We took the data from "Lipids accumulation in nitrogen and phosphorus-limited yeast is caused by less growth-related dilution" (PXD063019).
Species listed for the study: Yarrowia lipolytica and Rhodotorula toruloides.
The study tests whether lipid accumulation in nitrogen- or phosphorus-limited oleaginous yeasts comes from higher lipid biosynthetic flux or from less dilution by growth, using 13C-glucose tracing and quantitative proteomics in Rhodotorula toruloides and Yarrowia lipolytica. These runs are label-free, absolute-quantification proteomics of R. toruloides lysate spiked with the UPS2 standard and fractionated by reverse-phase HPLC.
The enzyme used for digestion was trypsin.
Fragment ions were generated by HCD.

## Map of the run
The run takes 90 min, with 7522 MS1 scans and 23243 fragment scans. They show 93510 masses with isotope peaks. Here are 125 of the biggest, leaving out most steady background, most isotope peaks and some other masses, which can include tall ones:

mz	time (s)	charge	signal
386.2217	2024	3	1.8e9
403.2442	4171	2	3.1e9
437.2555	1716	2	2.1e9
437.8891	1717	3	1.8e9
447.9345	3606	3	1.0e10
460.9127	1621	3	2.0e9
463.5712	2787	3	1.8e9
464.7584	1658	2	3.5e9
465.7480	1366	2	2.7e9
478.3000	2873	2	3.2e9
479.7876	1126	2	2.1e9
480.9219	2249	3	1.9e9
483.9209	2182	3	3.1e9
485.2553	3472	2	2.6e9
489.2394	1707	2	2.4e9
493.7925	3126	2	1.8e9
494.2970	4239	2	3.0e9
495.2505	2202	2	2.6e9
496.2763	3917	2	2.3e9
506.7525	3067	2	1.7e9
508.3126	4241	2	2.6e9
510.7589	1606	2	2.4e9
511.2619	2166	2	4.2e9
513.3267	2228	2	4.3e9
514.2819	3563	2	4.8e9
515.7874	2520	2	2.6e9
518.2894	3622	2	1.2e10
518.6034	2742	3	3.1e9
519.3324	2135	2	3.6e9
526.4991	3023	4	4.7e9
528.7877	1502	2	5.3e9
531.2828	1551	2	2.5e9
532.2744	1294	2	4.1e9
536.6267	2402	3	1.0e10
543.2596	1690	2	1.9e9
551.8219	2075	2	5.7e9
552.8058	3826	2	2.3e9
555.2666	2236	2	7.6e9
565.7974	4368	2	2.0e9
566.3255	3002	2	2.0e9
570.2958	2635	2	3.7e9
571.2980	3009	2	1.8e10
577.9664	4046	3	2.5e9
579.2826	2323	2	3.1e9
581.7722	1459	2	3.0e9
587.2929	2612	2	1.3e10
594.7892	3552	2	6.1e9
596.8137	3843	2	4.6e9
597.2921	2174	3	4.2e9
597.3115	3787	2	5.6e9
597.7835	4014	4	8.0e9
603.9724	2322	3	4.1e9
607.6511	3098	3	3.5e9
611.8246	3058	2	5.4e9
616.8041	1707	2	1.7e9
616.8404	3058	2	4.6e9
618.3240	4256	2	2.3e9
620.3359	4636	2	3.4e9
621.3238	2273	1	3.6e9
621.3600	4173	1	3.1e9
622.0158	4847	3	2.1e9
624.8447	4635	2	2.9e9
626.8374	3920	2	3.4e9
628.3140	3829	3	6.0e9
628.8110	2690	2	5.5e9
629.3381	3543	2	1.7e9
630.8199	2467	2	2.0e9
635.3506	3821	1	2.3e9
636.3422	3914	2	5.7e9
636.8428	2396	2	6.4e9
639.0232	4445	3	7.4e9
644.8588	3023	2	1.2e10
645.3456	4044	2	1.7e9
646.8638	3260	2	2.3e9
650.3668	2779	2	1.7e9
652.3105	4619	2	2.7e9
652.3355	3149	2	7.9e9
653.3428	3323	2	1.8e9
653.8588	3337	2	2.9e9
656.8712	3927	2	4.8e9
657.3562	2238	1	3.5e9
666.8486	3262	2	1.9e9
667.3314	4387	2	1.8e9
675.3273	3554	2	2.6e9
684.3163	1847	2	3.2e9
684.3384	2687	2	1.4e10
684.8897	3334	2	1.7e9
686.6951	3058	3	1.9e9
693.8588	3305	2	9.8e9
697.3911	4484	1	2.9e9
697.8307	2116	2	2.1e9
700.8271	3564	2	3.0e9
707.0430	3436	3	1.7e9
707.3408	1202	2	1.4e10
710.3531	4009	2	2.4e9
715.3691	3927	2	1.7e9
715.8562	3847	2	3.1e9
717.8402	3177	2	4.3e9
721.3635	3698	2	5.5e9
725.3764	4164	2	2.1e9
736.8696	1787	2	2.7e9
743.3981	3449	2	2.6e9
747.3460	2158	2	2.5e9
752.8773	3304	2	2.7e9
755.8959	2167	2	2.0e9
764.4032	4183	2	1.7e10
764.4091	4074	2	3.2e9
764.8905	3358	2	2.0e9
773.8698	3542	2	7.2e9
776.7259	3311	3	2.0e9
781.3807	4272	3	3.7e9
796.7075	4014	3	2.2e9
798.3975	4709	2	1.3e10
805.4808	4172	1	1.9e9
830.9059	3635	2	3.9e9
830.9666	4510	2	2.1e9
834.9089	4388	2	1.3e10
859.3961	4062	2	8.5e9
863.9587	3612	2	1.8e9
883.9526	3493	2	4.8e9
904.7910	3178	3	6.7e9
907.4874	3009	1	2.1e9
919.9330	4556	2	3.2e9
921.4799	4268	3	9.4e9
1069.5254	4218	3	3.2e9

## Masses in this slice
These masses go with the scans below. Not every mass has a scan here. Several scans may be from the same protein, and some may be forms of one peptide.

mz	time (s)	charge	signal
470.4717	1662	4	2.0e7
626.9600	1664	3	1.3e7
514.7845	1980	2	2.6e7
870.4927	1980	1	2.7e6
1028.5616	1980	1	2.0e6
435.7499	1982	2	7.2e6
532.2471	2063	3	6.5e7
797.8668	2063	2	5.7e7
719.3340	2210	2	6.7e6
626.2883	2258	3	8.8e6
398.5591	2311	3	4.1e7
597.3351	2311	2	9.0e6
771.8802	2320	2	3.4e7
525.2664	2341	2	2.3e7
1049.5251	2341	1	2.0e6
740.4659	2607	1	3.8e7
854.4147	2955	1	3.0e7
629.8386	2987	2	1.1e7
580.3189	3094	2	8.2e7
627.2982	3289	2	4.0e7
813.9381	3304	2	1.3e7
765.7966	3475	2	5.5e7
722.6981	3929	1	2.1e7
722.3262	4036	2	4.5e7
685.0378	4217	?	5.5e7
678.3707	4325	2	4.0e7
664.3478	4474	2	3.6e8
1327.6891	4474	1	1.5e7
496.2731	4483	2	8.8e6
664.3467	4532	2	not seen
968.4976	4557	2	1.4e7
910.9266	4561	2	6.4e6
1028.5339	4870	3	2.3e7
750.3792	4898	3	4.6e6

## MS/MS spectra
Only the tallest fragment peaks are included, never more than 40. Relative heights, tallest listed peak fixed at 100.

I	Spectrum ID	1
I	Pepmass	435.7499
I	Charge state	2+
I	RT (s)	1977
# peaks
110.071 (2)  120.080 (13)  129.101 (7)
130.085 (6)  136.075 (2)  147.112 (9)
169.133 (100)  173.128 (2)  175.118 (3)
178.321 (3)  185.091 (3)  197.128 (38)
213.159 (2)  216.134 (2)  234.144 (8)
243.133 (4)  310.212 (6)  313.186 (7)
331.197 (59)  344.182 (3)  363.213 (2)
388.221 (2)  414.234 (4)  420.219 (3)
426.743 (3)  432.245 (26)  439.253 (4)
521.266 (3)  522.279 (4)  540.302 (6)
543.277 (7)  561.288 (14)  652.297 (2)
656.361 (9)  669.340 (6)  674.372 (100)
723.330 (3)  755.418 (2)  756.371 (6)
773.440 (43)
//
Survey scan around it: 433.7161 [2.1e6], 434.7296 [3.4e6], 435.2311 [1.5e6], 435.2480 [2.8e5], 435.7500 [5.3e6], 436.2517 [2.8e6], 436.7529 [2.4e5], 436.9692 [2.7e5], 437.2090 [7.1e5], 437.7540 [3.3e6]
Sequence: PVLETPSK (secure)
Protein: BY PROTMAP: gi|472584730|gb|EMS22316.1| ribonucleoside-diphosphate reductase subunit M2 [Rhodosporidium toruloides NP11] gi|647399163|emb|CDR43674.1| RHTO0S08e04280g1_1 [Rhodosporidium toruloides] (FGENESH: predicted gene_5.431, A0A0K3CET0)
Ions assigned:
169.133  a2
674.372  y6
331.197  y3
773.440  y7
197.128  b2
432.245  y4
561.288  y5
147.112  y1
656.361  y6-H2O
234.144  y2
129.101  y1-H2O
313.186  y3-H2O
543.277  y5-H2O
310.212  b3
130.085  y1-NH3
540.302  b5
439.253  b4
243.133  int(LE)
414.234  y4-H2O
344.182  int(LET)
426.743  precursor-H2O 2+
185.091  int(PS)
216.134  y2-H2O
213.159  int(VL)

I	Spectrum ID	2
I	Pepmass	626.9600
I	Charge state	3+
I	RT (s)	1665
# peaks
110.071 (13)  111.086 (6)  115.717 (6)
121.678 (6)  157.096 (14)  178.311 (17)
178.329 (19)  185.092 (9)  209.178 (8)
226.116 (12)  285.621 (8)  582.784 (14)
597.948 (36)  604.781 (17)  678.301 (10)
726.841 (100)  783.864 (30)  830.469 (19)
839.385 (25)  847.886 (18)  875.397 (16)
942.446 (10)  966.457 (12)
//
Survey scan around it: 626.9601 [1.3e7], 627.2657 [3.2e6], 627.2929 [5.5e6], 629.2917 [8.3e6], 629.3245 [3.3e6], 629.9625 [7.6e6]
Sequence: SPQNPFNQAHMAHNASK (probable)
Protein: DUF1014-domain-containing protein (AAT19DRAFT_11983, A0A2T0AEY3)
Ions assigned:
726.841  y13 2+
597.948  y16 3+
783.864  y14 2+
839.385  y15-NH3 2+
847.886  y15 2+
604.781  y11 2+
157.096  a2
110.071  H immonium
226.116  int(PQ)
966.457  y9
185.092  b2

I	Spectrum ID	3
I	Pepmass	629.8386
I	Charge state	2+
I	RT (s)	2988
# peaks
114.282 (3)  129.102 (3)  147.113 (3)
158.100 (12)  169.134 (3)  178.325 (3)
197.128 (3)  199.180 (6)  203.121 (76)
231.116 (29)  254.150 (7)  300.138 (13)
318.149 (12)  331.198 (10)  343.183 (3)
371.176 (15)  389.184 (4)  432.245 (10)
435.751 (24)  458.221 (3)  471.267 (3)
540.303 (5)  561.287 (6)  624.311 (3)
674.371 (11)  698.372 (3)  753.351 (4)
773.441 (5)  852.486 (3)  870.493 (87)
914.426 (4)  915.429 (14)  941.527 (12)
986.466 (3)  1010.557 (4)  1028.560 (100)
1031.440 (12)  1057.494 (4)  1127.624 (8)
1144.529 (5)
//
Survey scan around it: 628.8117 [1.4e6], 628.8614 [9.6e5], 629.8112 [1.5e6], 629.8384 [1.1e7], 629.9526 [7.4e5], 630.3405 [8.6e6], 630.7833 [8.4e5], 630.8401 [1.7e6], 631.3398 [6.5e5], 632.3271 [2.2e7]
Relative to scan 1, the neutral mass is about 388.18 Da heavier. The peaks in common include scan 1's y1, y3, y4, y5, y6 and y7.
Sequence: MVSAPVLETPSK (secure)
Protein: BY PROTMAP: gi|472584730|gb|EMS22316.1| ribonucleoside-diphosphate reductase subunit M2 [Rhodosporidium toruloides NP11] gi|647399163|emb|CDR43674.1| RHTO0S08e04280g1_1 [Rhodosporidium toruloides] (FGENESH: predicted gene_5.431, A0A0K3CET0)
Ions assigned:
1028.560  y10
870.493  y8
203.121  a2
231.116  b2
435.751  y8 2+
371.176  b4-H2O
300.138  b3-H2O
318.149  b3
941.527  y9
674.371  y6
331.198  y3
432.245  y4
1127.624  y11
561.287  y5
773.441  y7
540.303  int(PVLET)
1010.557  y10-H2O
389.184  b4
471.267  y9 2+
197.128  int(PV)
169.134  int(PV-CO)
129.102  y1-H2O
852.486  y8-H2O
147.113  y1

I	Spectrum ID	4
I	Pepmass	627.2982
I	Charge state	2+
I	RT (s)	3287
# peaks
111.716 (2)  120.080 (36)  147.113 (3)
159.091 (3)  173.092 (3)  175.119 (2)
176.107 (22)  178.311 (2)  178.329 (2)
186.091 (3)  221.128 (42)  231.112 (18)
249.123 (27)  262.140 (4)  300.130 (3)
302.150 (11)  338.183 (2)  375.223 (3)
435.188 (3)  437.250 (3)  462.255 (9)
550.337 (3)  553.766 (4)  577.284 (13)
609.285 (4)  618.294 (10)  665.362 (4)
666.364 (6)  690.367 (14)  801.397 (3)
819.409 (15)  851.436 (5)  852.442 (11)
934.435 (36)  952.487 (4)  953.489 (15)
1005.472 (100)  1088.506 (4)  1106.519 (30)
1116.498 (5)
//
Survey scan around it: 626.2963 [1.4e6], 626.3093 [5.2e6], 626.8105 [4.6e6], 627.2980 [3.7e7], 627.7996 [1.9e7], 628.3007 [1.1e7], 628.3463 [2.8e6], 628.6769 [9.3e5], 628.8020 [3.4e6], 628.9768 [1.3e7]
Sequence: FTADELDSLDK (secure)
Protein: BY PROTMAP: gi|472582732|gb|EMS20403.1| protein of heat shock protein Hsp70 family [Rhodosporidium toruloides NP11] gi|647401986|emb|CDR48293.1| RHTO0S17e00562g1_1 [Rhodosporidium toruloides] (FGENESH: predicted gene_13.127, A0A0K3CT81)
Ions assigned:
1005.472  y9
221.128  a2
120.080  F immonium
934.435  y8
1106.519  y10
249.123  b2
231.112  b2-H2O
819.409  y7
690.367  y6
577.284  y5
302.150  b3-H2O
618.294  precursor-H2O 2+
462.255  y4
262.140  y2
553.766  y10 2+
1088.506  y10-H2O
801.397  y7-H2O
147.113  y1
173.092  int(TA)
435.188  b4
375.223  y3
Probably mixed in: NGQTWDIVYR (2+), giving y1 175.119, b3 300.130, y2 338.183, y3 437.250, y4 550.337, y5 665.362, y6 851.436, y7 952.487

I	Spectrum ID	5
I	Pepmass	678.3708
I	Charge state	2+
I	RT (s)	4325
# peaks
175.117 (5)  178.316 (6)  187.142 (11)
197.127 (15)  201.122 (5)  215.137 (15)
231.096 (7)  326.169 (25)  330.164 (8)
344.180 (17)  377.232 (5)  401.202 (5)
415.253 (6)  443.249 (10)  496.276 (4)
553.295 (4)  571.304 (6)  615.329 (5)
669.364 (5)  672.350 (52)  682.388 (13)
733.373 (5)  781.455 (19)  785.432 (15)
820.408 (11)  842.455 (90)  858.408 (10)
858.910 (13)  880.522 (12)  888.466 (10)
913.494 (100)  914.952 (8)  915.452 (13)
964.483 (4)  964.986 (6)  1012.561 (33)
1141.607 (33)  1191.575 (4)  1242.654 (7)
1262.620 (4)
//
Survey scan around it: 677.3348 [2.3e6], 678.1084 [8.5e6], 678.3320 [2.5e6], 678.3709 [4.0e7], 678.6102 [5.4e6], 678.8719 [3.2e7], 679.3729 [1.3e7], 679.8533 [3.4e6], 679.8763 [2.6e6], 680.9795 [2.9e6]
Sequence: LTEVAGIGC(+125.05)IVR (secure)
Protein: Actin-related protein 2/3 complex subunit 5 (FGENESH: predicted gene_13.24, A0A0K3CMY7)
Ions assigned:
913.494  y8
842.455  y7
672.350  y5
1012.561  y9
1141.607  y10
326.169  b3-H2O
344.180  b3
197.127  b2-H2O
215.137  b2
785.432  y6
187.142  a2
443.249  b4
330.164  int(TEV)
1242.654  y11
231.096  int(TE)
415.253  a4
571.304  b6
669.364  precursor-H2O 2+
401.202  int(TEVA)
175.117  y1
615.329  y4
496.276  b5-H2O
553.295  b6-H2O

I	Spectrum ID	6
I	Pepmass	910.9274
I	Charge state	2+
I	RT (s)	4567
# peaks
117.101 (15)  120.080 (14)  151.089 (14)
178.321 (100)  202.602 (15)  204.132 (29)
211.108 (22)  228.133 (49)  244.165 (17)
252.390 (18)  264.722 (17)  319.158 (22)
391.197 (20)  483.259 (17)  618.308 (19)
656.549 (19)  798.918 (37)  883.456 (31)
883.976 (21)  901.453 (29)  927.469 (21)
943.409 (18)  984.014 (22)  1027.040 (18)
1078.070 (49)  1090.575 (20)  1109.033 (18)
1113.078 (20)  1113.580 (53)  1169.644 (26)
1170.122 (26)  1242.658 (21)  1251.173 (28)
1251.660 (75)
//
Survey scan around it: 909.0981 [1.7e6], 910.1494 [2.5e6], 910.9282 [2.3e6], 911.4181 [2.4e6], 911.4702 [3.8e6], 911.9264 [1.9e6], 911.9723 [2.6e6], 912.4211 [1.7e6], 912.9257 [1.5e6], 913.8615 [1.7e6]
Sequence: none found

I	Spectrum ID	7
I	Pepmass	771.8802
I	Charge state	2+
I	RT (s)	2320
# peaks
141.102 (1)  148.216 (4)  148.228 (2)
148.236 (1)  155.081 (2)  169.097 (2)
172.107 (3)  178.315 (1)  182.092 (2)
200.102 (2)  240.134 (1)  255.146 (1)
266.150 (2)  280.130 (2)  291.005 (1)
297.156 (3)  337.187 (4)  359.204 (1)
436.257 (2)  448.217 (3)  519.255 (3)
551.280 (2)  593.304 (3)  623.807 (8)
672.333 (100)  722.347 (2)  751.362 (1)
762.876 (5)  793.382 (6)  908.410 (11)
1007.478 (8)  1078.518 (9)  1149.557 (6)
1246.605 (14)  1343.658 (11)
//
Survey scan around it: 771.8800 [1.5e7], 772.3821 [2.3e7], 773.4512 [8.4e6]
Sequence: QAPPAAVDAEYASPR (secure)
Protein: BY PROTMAP: gi|472586359|gb|EMS23887.1| 3'-5' exonuclease [Rhodosporidium toruloides NP11] gi|647397553|emb|CDR40663.1| RHTO0S05e05996g1_1 [Rhodosporidium toruloides] (FGENESH: predicted gene_12.103, A0A0K3CN08)
Ions assigned:
672.333  y13 2+
1246.605  y12
1343.658  y13
908.410  y8
1078.518  y10
623.807  y12 2+
1007.478  y9
793.382  y7
1149.557  y11
762.876  precursor-H2O 2+
337.187  int(APPA)
297.156  b3
448.217  b5-NH3
593.304  y5
172.107  a2
519.255  b6-NH3
551.280  int(PPAAVD)
200.102  b2
182.092  b2-H2O
722.347  y6
169.097  int(AP)
436.257  int(PPAAV)
280.130  b3-NH3
266.150  int(APP)
240.134  int(PAA)
359.204  y3
255.146  y2-NH3
141.102  int(AP-CO)

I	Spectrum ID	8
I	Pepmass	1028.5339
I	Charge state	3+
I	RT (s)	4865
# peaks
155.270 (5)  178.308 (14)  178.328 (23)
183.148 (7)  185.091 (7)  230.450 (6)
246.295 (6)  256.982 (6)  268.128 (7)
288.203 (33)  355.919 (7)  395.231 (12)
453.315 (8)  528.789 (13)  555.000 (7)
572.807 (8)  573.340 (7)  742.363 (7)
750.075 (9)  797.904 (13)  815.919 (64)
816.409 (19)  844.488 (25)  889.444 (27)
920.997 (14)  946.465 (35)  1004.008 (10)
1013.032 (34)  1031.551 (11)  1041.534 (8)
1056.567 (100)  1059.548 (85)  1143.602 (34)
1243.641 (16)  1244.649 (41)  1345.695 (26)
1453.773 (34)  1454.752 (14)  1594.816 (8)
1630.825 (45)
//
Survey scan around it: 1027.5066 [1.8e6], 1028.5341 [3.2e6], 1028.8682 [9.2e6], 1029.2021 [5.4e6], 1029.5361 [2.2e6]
Sequence: LSHTSSYLGLPSPLPSTTTSPDGTIAVDLR (probable)
Protein: Ubiquinone biosynthesis monooxygenase COQ6, mitochondrial (COQ6, A0A2T0A611)
Ions assigned:
1056.567  y10
1059.548  b10
815.919  y16 2+
1630.825  y16
1244.649  y12
946.465  b9
1453.773  b14
1143.602  y11
1013.032  y20 2+
288.203  y2
889.444  b8
1345.695  y13
844.488  y8
1243.641  b12
920.997  y18 2+
528.789  y10 2+
395.231  int(LPSP)
1031.551  a10
1041.534  b10-H2O
573.340  y5
185.091  int(PS)

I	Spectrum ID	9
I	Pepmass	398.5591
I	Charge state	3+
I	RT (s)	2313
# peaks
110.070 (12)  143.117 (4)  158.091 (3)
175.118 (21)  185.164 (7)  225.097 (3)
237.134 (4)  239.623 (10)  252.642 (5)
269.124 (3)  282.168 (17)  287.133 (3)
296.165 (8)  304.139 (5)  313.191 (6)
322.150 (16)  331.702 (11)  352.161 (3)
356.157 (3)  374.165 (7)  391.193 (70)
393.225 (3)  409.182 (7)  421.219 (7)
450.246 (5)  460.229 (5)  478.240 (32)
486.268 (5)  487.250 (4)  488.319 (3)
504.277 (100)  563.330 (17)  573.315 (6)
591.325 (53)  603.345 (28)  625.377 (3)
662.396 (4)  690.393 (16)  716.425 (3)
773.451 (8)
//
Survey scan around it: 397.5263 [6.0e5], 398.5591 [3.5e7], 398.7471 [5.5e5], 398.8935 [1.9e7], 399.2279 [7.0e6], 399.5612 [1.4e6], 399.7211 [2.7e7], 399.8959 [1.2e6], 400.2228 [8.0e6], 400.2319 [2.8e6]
Sequence: PSHVGLVLSER (secure)
Protein: BY PROTMAP: gi|472587423|gb|EMS24922.1| protein bcp1 [Rhodosporidium toruloides NP11] gi|647401355|emb|CDR47529.1| RHTO0S14e04918g1_1 [Rhodosporidium toruloides] (FGENESH: predicted gene_2.700, A0A0K3CAV2)
Ions assigned:
504.277  y4
391.193  y3
591.325  b6
478.240  b5
603.345  y5
175.118  y1
563.330  a6
690.393  b7
322.150  b3
110.070  H immonium
239.623  b5 2+
773.451  y7
296.165  b6 2+
421.219  b4
374.165  y3-NH3
573.315  b6-H2O
450.246  a5
304.139  b3-H2O
460.229  b5-H2O
252.642  y4 2+
486.268  y4-H2O
237.134  int(HV)
487.250  y4-NH3
662.396  a7
158.091  y1-NH3
225.097  int(SH)
716.425  y6
393.225  a4
287.133  y2-NH3

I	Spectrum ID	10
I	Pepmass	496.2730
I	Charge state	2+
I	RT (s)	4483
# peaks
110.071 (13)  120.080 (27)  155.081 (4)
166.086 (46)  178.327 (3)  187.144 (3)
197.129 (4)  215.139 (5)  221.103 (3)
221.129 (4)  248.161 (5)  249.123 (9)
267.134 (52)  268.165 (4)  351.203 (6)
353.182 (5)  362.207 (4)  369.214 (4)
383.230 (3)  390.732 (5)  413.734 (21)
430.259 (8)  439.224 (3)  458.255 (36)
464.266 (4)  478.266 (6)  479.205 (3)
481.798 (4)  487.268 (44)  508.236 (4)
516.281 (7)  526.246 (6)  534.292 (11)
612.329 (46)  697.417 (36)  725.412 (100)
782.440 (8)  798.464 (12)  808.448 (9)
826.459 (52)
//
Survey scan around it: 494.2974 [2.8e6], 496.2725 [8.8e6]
Sequence: RGLMPGLTF (secure)
Protein: BY PROTMAP: gi|472584730|gb|EMS22316.1| ribonucleoside-diphosphate reductase subunit M2 [Rhodosporidium toruloides NP11] gi|647399163|emb|CDR43674.1| RHTO0S08e04280g1_1 [Rhodosporidium toruloides] (FGENESH: predicted gene_5.431, A0A0K3CET0)
Ions assigned:
725.412  b7
826.459  b8
267.134  y2
166.086  y1
612.329  b6
487.268  precursor-H2O 2+
697.417  a7
458.255  b4
120.080  F immonium
413.734  b8 2+
798.464  a8
534.292  y5
808.448  b8-H2O
249.123  y2-H2O
430.259  a4
516.281  y5-H2O
215.139  int(LT)
197.129  int(LT-H2O)
362.207  y3-H2O
268.165  int(PGL)
369.214  int(PGLT)
155.081  int(PG)
187.144  int(LT-CO)

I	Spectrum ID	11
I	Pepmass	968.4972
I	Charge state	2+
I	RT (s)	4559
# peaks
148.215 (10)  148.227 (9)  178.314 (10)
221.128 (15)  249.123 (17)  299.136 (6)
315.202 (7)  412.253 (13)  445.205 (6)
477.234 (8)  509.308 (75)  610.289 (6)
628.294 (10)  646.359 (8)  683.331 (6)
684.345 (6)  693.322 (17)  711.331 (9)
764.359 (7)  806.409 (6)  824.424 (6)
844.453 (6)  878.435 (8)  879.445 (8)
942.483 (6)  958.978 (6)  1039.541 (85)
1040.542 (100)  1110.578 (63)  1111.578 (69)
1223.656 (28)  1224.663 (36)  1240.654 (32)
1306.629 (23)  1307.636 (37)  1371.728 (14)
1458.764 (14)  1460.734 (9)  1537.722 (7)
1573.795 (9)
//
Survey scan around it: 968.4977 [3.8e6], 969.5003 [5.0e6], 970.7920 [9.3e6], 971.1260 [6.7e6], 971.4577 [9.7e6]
Sequence: TFLDSFIAPSTSSAPPPAK picked at isotope +2 (secure)
Protein: Ubiquinone biosynthesis monooxygenase COQ6, mitochondrial (COQ6, A0A2T0A611)
Ions assigned:
1040.542  y11 isotope
1039.541  y11
509.308  y5
1111.578  y12 isotope
1110.578  y12
1224.663  y13 isotope
1223.656  y13
693.322  b6-H2O
249.123  b2
221.128  a2
412.253  y4
711.331  b6
477.234  b4
315.202  y3
806.409  b7-H2O
942.483  y10
824.424  b7
958.978  precursor-NH3 2+

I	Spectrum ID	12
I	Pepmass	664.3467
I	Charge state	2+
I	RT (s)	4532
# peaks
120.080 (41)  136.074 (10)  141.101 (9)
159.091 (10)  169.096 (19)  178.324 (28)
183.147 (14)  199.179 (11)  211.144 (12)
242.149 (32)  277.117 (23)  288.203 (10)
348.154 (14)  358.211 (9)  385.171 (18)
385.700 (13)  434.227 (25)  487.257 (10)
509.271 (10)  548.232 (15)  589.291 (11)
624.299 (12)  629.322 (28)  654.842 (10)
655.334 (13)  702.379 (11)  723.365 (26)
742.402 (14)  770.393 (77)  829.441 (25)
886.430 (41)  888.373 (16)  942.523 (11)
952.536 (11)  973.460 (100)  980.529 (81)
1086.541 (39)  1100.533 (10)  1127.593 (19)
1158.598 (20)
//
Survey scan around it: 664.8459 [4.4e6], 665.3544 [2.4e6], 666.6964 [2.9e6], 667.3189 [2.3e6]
Sequence: AGLLSYVDFSQK (secure)
Protein: Phosphatidyl-N-methylethanolamine N-methyltransferase (FGENESH: predicted gene_3.19, A0A0K3CAN2)
Ions assigned:
973.460  y8
120.080  F immonium
886.430  y7
1086.541  y9
242.149  b3
723.365  y6
624.299  y5
509.271  y4
136.074  Y immonium

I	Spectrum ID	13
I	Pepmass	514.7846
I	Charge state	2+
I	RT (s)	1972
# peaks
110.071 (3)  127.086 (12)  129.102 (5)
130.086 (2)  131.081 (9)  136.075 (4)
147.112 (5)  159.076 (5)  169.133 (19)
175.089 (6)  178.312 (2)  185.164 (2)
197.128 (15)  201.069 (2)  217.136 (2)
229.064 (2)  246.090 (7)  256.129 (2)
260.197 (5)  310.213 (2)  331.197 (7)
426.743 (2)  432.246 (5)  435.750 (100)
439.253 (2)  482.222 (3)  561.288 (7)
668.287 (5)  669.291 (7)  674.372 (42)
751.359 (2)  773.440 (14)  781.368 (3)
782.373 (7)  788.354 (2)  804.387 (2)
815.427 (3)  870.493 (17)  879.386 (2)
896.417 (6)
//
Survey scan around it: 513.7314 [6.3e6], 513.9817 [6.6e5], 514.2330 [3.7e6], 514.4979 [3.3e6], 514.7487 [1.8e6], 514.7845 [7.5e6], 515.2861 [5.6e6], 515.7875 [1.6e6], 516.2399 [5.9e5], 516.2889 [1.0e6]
Compared with scan 1, this peptide measures about 158.07 Da heavier. The peaks in common include scan 1's y1, y3, y4, y5, y6 and y7.
Sequence: SAPVLETPSK (secure)
Protein: BY PROTMAP: gi|472584730|gb|EMS22316.1| ribonucleoside-diphosphate reductase subunit M2 [Rhodosporidium toruloides NP11] gi|647399163|emb|CDR43674.1| RHTO0S08e04280g1_1 [Rhodosporidium toruloides] (FGENESH: predicted gene_5.431, A0A0K3CET0)
Ions assigned:
435.750  y8 2+
674.372  y6
169.133  int(PV-CO)
870.493  y8
197.128  int(PV)
773.440  y7
131.081  a2
561.288  y5
331.197  y3
432.246  y4
129.102  y1-H2O
147.112  y1
159.076  b2
256.129  b3
130.086  y1-NH3
310.213  int(PVL)
426.743  y8-H2O 2+
439.253  int(PVLE)

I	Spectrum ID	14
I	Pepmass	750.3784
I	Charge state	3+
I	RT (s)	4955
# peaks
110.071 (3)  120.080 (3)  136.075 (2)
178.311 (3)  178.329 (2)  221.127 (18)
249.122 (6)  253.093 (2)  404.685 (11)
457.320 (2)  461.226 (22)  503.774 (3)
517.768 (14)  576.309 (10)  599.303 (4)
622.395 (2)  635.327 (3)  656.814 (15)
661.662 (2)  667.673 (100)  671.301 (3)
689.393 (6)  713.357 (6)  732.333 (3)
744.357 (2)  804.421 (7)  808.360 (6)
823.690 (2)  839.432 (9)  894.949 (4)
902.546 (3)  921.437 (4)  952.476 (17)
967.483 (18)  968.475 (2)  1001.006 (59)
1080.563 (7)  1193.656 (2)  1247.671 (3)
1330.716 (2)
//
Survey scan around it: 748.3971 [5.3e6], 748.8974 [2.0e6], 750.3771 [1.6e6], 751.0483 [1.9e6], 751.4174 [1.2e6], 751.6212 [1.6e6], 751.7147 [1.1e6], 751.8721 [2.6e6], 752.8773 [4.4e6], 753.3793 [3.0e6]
Sequence: TFPPEPSYHLIYDLGSGSLR (secure)
Protein: BY PROTMAP: gi|472582732|gb|EMS20403.1| protein of heat shock protein Hsp70 family [Rhodosporidium toruloides NP11] gi|647401986|emb|CDR48293.1| RHTO0S17e00562g1_1 [Rhodosporidium toruloides] (FGENESH: predicted gene_13.127, A0A0K3CT81)
Ions assigned:
667.673  y18 3+
1001.006  y18 2+
221.127  a2
967.483  y9
952.476  y17 2+
576.309  y6
839.432  y15 2+
1080.563  y10
804.421  y8
689.393  y7
249.122  b2
894.949  y16-H2O 2+
635.327  y17 3+
110.071  H immonium
120.080  F immonium
671.301  int(PPEPSY)
1193.656  y11
136.075  Y immonium
1330.716  y12

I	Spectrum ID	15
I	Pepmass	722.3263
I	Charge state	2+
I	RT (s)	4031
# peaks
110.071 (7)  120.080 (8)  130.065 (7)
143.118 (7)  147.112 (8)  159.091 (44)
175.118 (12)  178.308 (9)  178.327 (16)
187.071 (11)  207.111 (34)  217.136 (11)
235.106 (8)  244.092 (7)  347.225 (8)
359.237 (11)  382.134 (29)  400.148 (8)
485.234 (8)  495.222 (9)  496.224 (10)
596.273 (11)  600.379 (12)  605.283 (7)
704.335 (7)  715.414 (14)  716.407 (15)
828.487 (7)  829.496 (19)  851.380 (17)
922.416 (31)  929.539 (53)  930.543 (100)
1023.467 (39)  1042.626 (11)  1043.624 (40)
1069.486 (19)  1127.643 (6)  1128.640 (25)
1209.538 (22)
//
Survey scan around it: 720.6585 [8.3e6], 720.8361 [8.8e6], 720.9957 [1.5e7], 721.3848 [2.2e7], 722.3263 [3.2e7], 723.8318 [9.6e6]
Sequence: SFWTAEEMDLSK (favoured) or SFWTAEEMDISK (outside chance)
Mass alone cannot separate the I and L versions.
Protein: BY PROTMAP: gi|472584730|gb|EMS22316.1| ribonucleoside-diphosphate reductase subunit M2 [Rhodosporidium toruloides NP11] gi|647399163|emb|CDR43674.1| RHTO0S08e04280g1_1 [Rhodosporidium toruloides] (FGENESH: predicted gene_5.431, A0A0K3CET0)
Ions assigned for the first candidate:
159.091  W immonium
1023.467  y9
207.111  a2
922.416  y8
1209.538  y10
851.380  y7
596.273  y10-H2O 2+
147.112  y1
120.080  F immonium
235.106  b2
347.225  y3
704.335  y6-H2O
605.283  y10 2+

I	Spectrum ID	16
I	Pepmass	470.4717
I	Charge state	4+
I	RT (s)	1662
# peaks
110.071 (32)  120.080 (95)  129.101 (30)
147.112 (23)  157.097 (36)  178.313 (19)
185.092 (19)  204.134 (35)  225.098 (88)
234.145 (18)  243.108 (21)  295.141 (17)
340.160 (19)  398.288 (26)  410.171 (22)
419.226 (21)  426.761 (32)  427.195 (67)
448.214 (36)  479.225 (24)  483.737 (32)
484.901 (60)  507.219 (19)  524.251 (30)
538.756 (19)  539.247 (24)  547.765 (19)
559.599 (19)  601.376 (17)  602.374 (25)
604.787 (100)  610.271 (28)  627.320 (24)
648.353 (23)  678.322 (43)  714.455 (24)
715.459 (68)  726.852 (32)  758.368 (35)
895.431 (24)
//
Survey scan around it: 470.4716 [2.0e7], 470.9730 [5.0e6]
Same neutral mass as scan 2, in a different charge state and at about the same time. Recurring here: that scan's b2, y11 2+ and y13 2+.
Sequence: SPQNPFNQAHMAHNASK (secure)
Protein: DUF1014-domain-containing protein (AAT19DRAFT_11983, A0A2T0AEY3)
Ions assigned:
604.787  y11 2+
120.080  F immonium
427.195  b4
484.901  y13 3+
678.322  y12 2+
448.214  y8 2+
157.097  a2
758.368  y7
110.071  H immonium
726.852  y13 2+
483.737  y9 2+
129.101  y1-H2O
524.251  b5
895.431  y8
627.320  y6
539.247  y5-NH3
147.112  y1
410.171  b4-NH3
419.226  y4
243.108  int(QN)
547.765  y10 2+
185.092  b2
538.756  y10-H2O 2+
507.219  b5-NH3
234.145  y2
295.141  b3-H2O

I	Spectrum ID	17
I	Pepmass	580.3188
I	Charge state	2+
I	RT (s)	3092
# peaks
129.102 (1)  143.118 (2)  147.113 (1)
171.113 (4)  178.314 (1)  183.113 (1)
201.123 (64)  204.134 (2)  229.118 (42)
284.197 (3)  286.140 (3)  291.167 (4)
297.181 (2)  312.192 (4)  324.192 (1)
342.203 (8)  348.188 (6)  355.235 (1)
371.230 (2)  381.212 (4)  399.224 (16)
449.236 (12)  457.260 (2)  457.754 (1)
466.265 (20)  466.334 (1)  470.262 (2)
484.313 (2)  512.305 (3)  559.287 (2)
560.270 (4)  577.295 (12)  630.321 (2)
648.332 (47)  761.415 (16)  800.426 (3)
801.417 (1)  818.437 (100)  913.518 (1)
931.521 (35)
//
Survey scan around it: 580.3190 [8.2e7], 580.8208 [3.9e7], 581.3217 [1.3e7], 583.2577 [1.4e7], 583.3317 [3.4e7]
Sequence: DIIGLAQTGSGK (secure)
Protein: BY PROTMAP: gi|472583684|gb|EMS21308.1| ATP-dependent rrna helicase rrp3 [Rhodosporidium toruloides NP11] gi|647403272|emb|CDR49414.1| RHTO0S26e01244g1_1 [Rhodosporidium toruloides] (FGENESH: predicted gene_4.177, A0A0K3CDB7)
Ions assigned:
818.437  y9
201.123  a2
648.332  y7
229.118  b2
931.521  y10
466.265  y10 2+
761.415  y8
399.224  b4
449.236  y5
577.295  y6
342.203  b3
348.188  y4
560.270  y6-NH3
171.113  int(IG)
381.212  y8 2+
291.167  y3
800.426  y9-H2O
512.305  b5
284.197  int(IIG)
371.230  a4
484.313  a5
204.134  y2
143.118  int(IG-CO)
559.287  y6-H2O
630.321  y7-H2O
457.260  y10-H2O 2+
129.102  y1-H2O
355.235  int(IGLA)
147.113  y1
913.518  y10-H2O
457.754  y10-NH3 2+
801.417  y9-NH3
324.192  b3-H2O

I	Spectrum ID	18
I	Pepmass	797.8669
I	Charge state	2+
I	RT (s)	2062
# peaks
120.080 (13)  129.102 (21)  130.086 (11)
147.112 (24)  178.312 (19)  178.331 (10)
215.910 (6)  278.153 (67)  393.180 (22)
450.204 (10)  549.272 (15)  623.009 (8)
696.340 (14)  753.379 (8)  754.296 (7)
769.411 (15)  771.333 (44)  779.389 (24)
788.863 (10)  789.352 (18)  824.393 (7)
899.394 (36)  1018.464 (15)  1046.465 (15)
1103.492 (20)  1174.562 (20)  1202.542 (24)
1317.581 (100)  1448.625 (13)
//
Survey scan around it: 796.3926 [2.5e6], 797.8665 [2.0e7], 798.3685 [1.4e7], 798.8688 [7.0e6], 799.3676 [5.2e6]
Sequence: RAEGGGQDQFGVDMK (secure)
Protein: BY PROTMAP: gi|472587423|gb|EMS24922.1| protein bcp1 [Rhodosporidium toruloides NP11] gi|647401355|emb|CDR47529.1| RHTO0S14e04918g1_1 [Rhodosporidium toruloides] (FGENESH: predicted gene_2.700, A0A0K3CAV2)
Ions assigned:
1317.581  b13
278.153  y2
771.333  b8
899.394  b9
147.112  y1
1202.542  b12
393.180  y3
129.102  y1-H2O
1174.562  a12
1103.492  b11
789.352  precursor-NH3 2+
1046.465  b10
1018.464  a10
549.272  y5
696.340  y6
120.080  F immonium
1448.625  b14
130.086  y1-NH3
450.204  b9 2+
788.863  precursor-H2O 2+
824.393  y7

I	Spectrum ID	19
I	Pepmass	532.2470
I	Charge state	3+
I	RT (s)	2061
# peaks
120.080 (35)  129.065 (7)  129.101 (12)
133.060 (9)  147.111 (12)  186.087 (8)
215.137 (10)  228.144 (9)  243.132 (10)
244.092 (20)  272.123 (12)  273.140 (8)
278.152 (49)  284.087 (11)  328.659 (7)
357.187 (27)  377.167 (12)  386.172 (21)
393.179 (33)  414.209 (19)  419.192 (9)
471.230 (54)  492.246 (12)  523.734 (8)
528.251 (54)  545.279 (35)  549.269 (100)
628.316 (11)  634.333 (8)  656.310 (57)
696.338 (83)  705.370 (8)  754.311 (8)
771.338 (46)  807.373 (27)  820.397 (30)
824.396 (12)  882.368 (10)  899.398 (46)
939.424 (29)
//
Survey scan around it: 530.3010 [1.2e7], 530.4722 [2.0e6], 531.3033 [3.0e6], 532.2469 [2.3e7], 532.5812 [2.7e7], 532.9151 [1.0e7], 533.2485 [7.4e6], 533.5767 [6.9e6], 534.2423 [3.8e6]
The same neutral mass as scan 18, in a different charge state and at about the same time. Recurring here: scan 18's b8, b9, y1, y2, y3, y5, y6 and y7.
Sequence: RAEGGGQDQFGVDMK (secure)
Protein: BY PROTMAP: gi|472587423|gb|EMS24922.1| protein bcp1 [Rhodosporidium toruloides NP11] gi|647401355|emb|CDR47529.1| RHTO0S14e04918g1_1 [Rhodosporidium toruloides] (FGENESH: predicted gene_2.700, A0A0K3CAV2)
Ions assigned:
549.269  y5
696.338  y6
656.310  b7
528.251  b6
471.230  b5
278.152  y2
899.398  b9
771.338  b8
120.080  F immonium
393.179  y3
939.424  y8
357.187  b3
807.373  y7-NH3
386.172  b8 2+
244.092  int(QD)
414.209  b4
147.111  y1
492.246  y4
129.101  y1-H2O
272.123  int(GVD)
824.396  y7
377.167  b8-H2O 2+
628.316  a7
882.368  b9-NH3
419.192  int(FGVD)
228.144  b2
523.734  b10 2+
754.311  b8-NH3
186.087  int(GQ)
328.659  b7 2+

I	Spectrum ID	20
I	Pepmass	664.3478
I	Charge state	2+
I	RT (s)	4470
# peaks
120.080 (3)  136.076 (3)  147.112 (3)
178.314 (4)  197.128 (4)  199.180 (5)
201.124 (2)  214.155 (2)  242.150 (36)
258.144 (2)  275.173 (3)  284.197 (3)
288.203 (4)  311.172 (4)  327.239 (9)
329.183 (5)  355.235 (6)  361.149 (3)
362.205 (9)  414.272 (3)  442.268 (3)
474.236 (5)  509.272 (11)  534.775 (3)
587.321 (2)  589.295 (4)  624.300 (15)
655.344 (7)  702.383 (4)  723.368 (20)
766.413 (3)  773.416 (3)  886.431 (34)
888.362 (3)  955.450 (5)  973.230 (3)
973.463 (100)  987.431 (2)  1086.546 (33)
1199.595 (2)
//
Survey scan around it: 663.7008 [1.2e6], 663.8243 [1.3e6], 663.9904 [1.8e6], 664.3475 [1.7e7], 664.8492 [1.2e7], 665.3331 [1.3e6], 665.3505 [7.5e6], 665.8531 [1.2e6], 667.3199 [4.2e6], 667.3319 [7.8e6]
The same precursor as scan 12. The peaks in common include scan 12's b3, y4, y5, y6, y7, y8 and y9.
Sequence: AGLLSYVDFSQK (secure)
Protein: Phosphatidyl-N-methylethanolamine N-methyltransferase (FGENESH: predicted gene_3.19, A0A0K3CAN2)
Ions assigned:
973.463  y8
242.150  b3
886.431  y7
1086.546  y9
723.368  y6
624.300  y5
509.272  y4
327.239  a4
362.205  y3
655.344  precursor-H2O 2+
355.235  b4
955.450  y8-H2O
275.173  y2
147.112  y1
284.197  int(GLL)
442.268  b5
414.272  a5
534.775  y9-H2O 2+
120.080  F immonium
136.076  Y immonium
214.155  a3
201.124  int(LS)
258.144  y2-NH3
587.321  b6-H2O

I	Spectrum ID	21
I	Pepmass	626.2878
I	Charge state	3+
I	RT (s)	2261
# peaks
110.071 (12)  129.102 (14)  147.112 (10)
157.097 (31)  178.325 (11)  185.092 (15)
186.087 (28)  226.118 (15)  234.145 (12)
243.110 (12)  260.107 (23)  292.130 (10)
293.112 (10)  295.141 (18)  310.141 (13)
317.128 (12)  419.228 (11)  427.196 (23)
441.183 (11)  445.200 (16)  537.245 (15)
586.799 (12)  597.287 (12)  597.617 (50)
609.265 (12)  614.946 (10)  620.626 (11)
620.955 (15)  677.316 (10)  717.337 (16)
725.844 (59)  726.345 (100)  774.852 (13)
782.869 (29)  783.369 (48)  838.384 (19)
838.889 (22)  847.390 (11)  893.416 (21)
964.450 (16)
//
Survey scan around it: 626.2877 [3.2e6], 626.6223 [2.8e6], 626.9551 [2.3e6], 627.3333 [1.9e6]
Sequence: unassigned

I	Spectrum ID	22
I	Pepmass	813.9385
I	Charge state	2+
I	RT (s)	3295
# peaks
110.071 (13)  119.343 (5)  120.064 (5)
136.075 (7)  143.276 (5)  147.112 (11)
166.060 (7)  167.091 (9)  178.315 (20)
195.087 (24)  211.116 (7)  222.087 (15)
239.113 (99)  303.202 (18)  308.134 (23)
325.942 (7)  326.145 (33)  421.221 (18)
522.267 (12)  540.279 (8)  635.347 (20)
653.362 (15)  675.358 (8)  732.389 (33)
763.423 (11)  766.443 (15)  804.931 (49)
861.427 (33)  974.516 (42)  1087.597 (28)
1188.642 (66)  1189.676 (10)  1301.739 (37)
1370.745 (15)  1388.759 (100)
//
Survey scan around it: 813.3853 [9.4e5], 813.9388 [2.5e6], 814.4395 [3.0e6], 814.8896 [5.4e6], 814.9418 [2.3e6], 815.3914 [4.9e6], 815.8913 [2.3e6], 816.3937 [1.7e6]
Sequence: THSITLIEGGSLDGVK (secure)
Protein: Ubiquinone biosynthesis monooxygenase COQ6, mitochondrial (COQ6, A0A2T0A611)
Ions assigned:
1388.759  y14
239.113  b2
1188.642  y12
804.931  precursor-H2O 2+
974.516  y10
1301.739  y13
732.389  y8
326.145  b3
861.427  y9
1087.597  y11
308.134  b3-H2O
635.347  b6-H2O
303.202  y3
421.221  b4-H2O
653.362  b6
766.443  b7
1370.745  y14-H2O
110.071  H immonium
522.267  b5-H2O
147.112  y1
540.279  b5
675.358  y7
211.116  a2

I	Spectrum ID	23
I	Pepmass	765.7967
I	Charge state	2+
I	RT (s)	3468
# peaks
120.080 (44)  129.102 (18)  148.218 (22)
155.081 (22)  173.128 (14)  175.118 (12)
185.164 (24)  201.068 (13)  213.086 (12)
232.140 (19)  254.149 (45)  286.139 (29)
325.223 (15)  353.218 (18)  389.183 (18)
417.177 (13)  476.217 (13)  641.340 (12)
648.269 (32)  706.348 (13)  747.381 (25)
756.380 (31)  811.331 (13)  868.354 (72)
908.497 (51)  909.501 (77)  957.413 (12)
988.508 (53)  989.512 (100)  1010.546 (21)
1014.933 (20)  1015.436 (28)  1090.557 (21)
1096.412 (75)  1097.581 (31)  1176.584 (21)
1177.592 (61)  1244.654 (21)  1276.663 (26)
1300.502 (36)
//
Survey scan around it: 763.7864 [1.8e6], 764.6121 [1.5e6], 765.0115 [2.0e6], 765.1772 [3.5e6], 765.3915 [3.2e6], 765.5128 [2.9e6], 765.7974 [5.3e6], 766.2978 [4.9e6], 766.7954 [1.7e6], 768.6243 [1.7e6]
Sequence: ETGFC(+125.05)GYGDTC(+125.05)K (secure)
Protein: FGENESH: predicted gene_9.247 protein (FGENESH: predicted gene_9.247, A0A0K3CKQ9)
Ions assigned:
1096.412  y8
868.354  y7
120.080  F immonium
1300.502  y10
648.269  y5
129.102  y1-H2O
417.177  b4-H2O
811.331  y6
476.217  y3
213.086  b2-H2O

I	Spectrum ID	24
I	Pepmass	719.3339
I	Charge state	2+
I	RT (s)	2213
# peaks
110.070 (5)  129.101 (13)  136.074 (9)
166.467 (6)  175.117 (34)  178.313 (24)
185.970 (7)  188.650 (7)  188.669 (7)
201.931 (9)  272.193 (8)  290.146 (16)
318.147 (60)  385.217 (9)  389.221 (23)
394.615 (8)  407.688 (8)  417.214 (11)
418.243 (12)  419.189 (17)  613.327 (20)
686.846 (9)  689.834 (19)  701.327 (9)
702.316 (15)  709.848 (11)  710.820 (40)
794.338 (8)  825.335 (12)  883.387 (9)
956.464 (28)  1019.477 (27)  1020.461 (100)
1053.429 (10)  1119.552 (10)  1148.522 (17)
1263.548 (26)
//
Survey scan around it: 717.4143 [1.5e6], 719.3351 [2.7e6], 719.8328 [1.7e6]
Sequence: RIDIDQYDEDR (probable)
Protein: Actin-related protein 2/3 complex subunit 5 (FGENESH: predicted gene_13.24, A0A0K3CMY7)
Ions assigned:
710.820  precursor-NH3 2+
175.117  y1
1019.477  b8
1263.548  b10
613.327  b5
419.189  y3
1148.522  b9
290.146  y2
825.335  y6
1053.429  y8
385.217  b3
136.074  Y immonium

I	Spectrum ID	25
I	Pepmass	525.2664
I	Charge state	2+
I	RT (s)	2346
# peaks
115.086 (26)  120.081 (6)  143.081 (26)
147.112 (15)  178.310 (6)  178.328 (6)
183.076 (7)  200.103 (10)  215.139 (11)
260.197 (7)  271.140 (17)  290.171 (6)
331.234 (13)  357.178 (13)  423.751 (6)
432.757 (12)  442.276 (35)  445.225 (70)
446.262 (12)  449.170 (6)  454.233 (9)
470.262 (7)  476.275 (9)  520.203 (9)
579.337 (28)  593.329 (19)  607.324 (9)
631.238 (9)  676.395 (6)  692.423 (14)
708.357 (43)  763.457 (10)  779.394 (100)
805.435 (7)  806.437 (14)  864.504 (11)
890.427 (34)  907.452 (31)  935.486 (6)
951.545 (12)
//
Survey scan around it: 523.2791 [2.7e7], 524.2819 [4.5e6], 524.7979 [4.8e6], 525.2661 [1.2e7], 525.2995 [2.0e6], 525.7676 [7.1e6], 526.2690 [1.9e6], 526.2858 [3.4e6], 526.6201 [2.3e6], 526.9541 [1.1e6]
Sequence: AAQADFDAIK (secure)
Protein: Cell wall surface anchor family protein (FGENESH: predicted gene_14.66, A0A0K3CQ97)
Ions assigned:
779.394  y7
445.225  y8-H2O 2+
708.357  y6
890.427  y8-NH3
907.452  y8
143.081  b2
115.086  a2
593.329  y5
271.140  b3
147.112  y1
331.234  y3
446.262  y4
200.103  int(AQ)
454.233  y8 2+
260.197  y2
449.170  int(ADFD)
120.081  F immonium

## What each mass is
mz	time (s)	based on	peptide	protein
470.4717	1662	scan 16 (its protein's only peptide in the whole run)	SPQNPFNQAHMAHNASK	DUF1014-domain-containing protein (A0A2T0AEY3) (rests on one peptide)
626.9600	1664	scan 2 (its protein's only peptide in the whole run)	SPQNPFNQAHMAHNASK	DUF1014-domain-containing protein (A0A2T0AEY3) (rests on one peptide)
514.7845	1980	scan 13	SAPVLETPSK	BY PROTMAP: gi|472584730|gb|EMS22316.1| ribonucleoside-diphosphate reductase subunit M2 [Rhodosporidium toruloides NP11] gi|647399163|emb|CDR43674.1| RHTO0S08e04280g1_1 [Rhodosporidium toruloides] (A0A0K3CET0)
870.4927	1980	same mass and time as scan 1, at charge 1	PVLETPSK	BY PROTMAP: gi|472584730|gb|EMS22316.1| ribonucleoside-diphosphate reductase subunit M2 [Rhodosporidium toruloides NP11] gi|647399163|emb|CDR43674.1| RHTO0S08e04280g1_1 [Rhodosporidium toruloides] (A0A0K3CET0)
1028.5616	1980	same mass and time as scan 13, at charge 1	SAPVLETPSK	BY PROTMAP: gi|472584730|gb|EMS22316.1| ribonucleoside-diphosphate reductase subunit M2 [Rhodosporidium toruloides NP11] gi|647399163|emb|CDR43674.1| RHTO0S08e04280g1_1 [Rhodosporidium toruloides] (A0A0K3CET0)
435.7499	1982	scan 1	PVLETPSK	BY PROTMAP: gi|472584730|gb|EMS22316.1| ribonucleoside-diphosphate reductase subunit M2 [Rhodosporidium toruloides NP11] gi|647399163|emb|CDR43674.1| RHTO0S08e04280g1_1 [Rhodosporidium toruloides] (A0A0K3CET0)
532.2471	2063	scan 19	RAEGGGQDQFGVDMK	BY PROTMAP: gi|472587423|gb|EMS24922.1| protein bcp1 [Rhodosporidium toruloides NP11] gi|647401355|emb|CDR47529.1| RHTO0S14e04918g1_1 [Rhodosporidium toruloides] (A0A0K3CAV2)
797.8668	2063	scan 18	RAEGGGQDQFGVDMK	BY PROTMAP: gi|472587423|gb|EMS24922.1| protein bcp1 [Rhodosporidium toruloides NP11] gi|647401355|emb|CDR47529.1| RHTO0S14e04918g1_1 [Rhodosporidium toruloides] (A0A0K3CAV2)
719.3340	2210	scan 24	RIDIDQYDEDR	Actin-related protein 2/3 complex subunit 5 (A0A0K3CMY7)
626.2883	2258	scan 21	unknown	-
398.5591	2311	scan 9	PSHVGLVLSER	BY PROTMAP: gi|472587423|gb|EMS24922.1| protein bcp1 [Rhodosporidium toruloides NP11] gi|647401355|emb|CDR47529.1| RHTO0S14e04918g1_1 [Rhodosporidium toruloides] (A0A0K3CAV2)
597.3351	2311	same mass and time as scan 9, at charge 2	PSHVGLVLSER	BY PROTMAP: gi|472587423|gb|EMS24922.1| protein bcp1 [Rhodosporidium toruloides NP11] gi|647401355|emb|CDR47529.1| RHTO0S14e04918g1_1 [Rhodosporidium toruloides] (A0A0K3CAV2)
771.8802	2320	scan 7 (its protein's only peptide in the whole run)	QAPPAAVDAEYASPR	BY PROTMAP: gi|472586359|gb|EMS23887.1| 3'-5' exonuclease [Rhodosporidium toruloides NP11] gi|647397553|emb|CDR40663.1| RHTO0S05e05996g1_1 [Rhodosporidium toruloides] (A0A0K3CN08) (rests on one peptide)
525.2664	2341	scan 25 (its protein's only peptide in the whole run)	AAQADFDAIK	Cell wall surface anchor family protein (A0A0K3CQ97) (rests on one peptide)
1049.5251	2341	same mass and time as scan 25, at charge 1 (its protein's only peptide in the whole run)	AAQADFDAIK	Cell wall surface anchor family protein (A0A0K3CQ97) (rests on one peptide)
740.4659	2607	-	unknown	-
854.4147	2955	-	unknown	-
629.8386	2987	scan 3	MVSAPVLETPSK	BY PROTMAP: gi|472584730|gb|EMS22316.1| ribonucleoside-diphosphate reductase subunit M2 [Rhodosporidium toruloides NP11] gi|647399163|emb|CDR43674.1| RHTO0S08e04280g1_1 [Rhodosporidium toruloides] (A0A0K3CET0)
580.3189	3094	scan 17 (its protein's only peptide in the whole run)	DIIGLAQTGSGK	BY PROTMAP: gi|472583684|gb|EMS21308.1| ATP-dependent rrna helicase rrp3 [Rhodosporidium toruloides NP11] gi|647403272|emb|CDR49414.1| RHTO0S26e01244g1_1 [Rhodosporidium toruloides] (A0A0K3CDB7) (rests on one peptide)
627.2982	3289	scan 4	FTADELDSLDK	BY PROTMAP: gi|472582732|gb|EMS20403.1| protein of heat shock protein Hsp70 family [Rhodosporidium toruloides NP11] gi|647401986|emb|CDR48293.1| RHTO0S17e00562g1_1 [Rhodosporidium toruloides] (A0A0K3CT81)
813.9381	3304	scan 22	THSITLIEGGSLDGVK	COQ6
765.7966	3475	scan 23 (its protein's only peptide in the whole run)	ETGFC(+125.05)GYGDTC(+125.05)K	FGENESH: predicted gene_9.247 protein (A0A0K3CKQ9) (rests on one peptide)
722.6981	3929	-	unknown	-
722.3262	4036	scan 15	SFWTAEEMDLSK (I or L uncertain)	BY PROTMAP: gi|472584730|gb|EMS22316.1| ribonucleoside-diphosphate reductase subunit M2 [Rhodosporidium toruloides NP11] gi|647399163|emb|CDR43674.1| RHTO0S08e04280g1_1 [Rhodosporidium toruloides] (A0A0K3CET0)
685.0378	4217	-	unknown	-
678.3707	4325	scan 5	LTEVAGIGC(+125.05)IVR	Actin-related protein 2/3 complex subunit 5 (A0A0K3CMY7)
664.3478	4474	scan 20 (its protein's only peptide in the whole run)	AGLLSYVDFSQK	Phosphatidyl-N-methylethanolamine N-methyltransferase (A0A0K3CAN2) (rests on one peptide)
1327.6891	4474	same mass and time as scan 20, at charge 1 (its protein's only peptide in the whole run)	AGLLSYVDFSQK	Phosphatidyl-N-methylethanolamine N-methyltransferase (A0A0K3CAN2) (rests on one peptide)
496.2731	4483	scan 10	RGLMPGLTF	BY PROTMAP: gi|472584730|gb|EMS22316.1| ribonucleoside-diphosphate reductase subunit M2 [Rhodosporidium toruloides NP11] gi|647399163|emb|CDR43674.1| RHTO0S08e04280g1_1 [Rhodosporidium toruloides] (A0A0K3CET0)
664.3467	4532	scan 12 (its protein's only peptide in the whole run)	AGLLSYVDFSQK	Phosphatidyl-N-methylethanolamine N-methyltransferase (A0A0K3CAN2) (rests on one peptide)
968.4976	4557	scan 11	TFLDSFIAPSTSSAPPPAK picked at isotope +2	COQ6
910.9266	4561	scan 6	unknown	-
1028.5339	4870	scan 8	LSHTSSYLGLPSPLPSTTTSPDGTIAVDLR	COQ6
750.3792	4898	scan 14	TFPPEPSYHLIYDLGSGSLR	BY PROTMAP: gi|472582732|gb|EMS20403.1| protein of heat shock protein Hsp70 family [Rhodosporidium toruloides NP11] gi|647401986|emb|CDR48293.1| RHTO0S17e00562g1_1 [Rhodosporidium toruloides] (A0A0K3CT81)

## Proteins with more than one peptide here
- Scans 1, 3, 10, 13 and 15: 5 peptides of BY PROTMAP: gi|472584730|gb|EMS22316.1| ribonucleoside-diphosphate reductase subunit M2 [Rhodosporidium toruloides NP11] gi|647399163|emb|CDR43674.1| RHTO0S08e04280g1_1 [Rhodosporidium toruloides] (FGENESH: predicted gene_5.431, A0A0K3CET0). These scans cover residues 1-12, 107-118 and 257-265 of its 407 residues.
- Scans 4 and 14: 2 peptides of BY PROTMAP: gi|472582732|gb|EMS20403.1| protein of heat shock protein Hsp70 family [Rhodosporidium toruloides NP11] gi|647401986|emb|CDR48293.1| RHTO0S17e00562g1_1 [Rhodosporidium toruloides] (FGENESH: predicted gene_13.127, A0A0K3CT81). These scans cover residues 217-236 and 800-810 of its 891 residues.
- Scans 5 and 24: 2 peptides of Actin-related protein 2/3 complex subunit 5 (FGENESH: predicted gene_13.24, A0A0K3CMY7). These scans cover residues 15-25 and 149-160 of its 168 residues.
- Scans 8, 11 and 22: 3 peptides of Ubiquinone biosynthesis monooxygenase COQ6, mitochondrial (COQ6, A0A2T0A611). These scans cover residues 84-99, 367-385 and 437-466 of its 630 residues.
- Scans 9, 18 and 19: 2 peptides of BY PROTMAP: gi|472587423|gb|EMS24922.1| protein bcp1 [Rhodosporidium toruloides NP11] gi|647401355|emb|CDR47529.1| RHTO0S14e04918g1_1 [Rhodosporidium toruloides] (FGENESH: predicted gene_2.700, A0A0K3CAV2). These scans cover residues 173-183 and 302-316 of its 341 residues.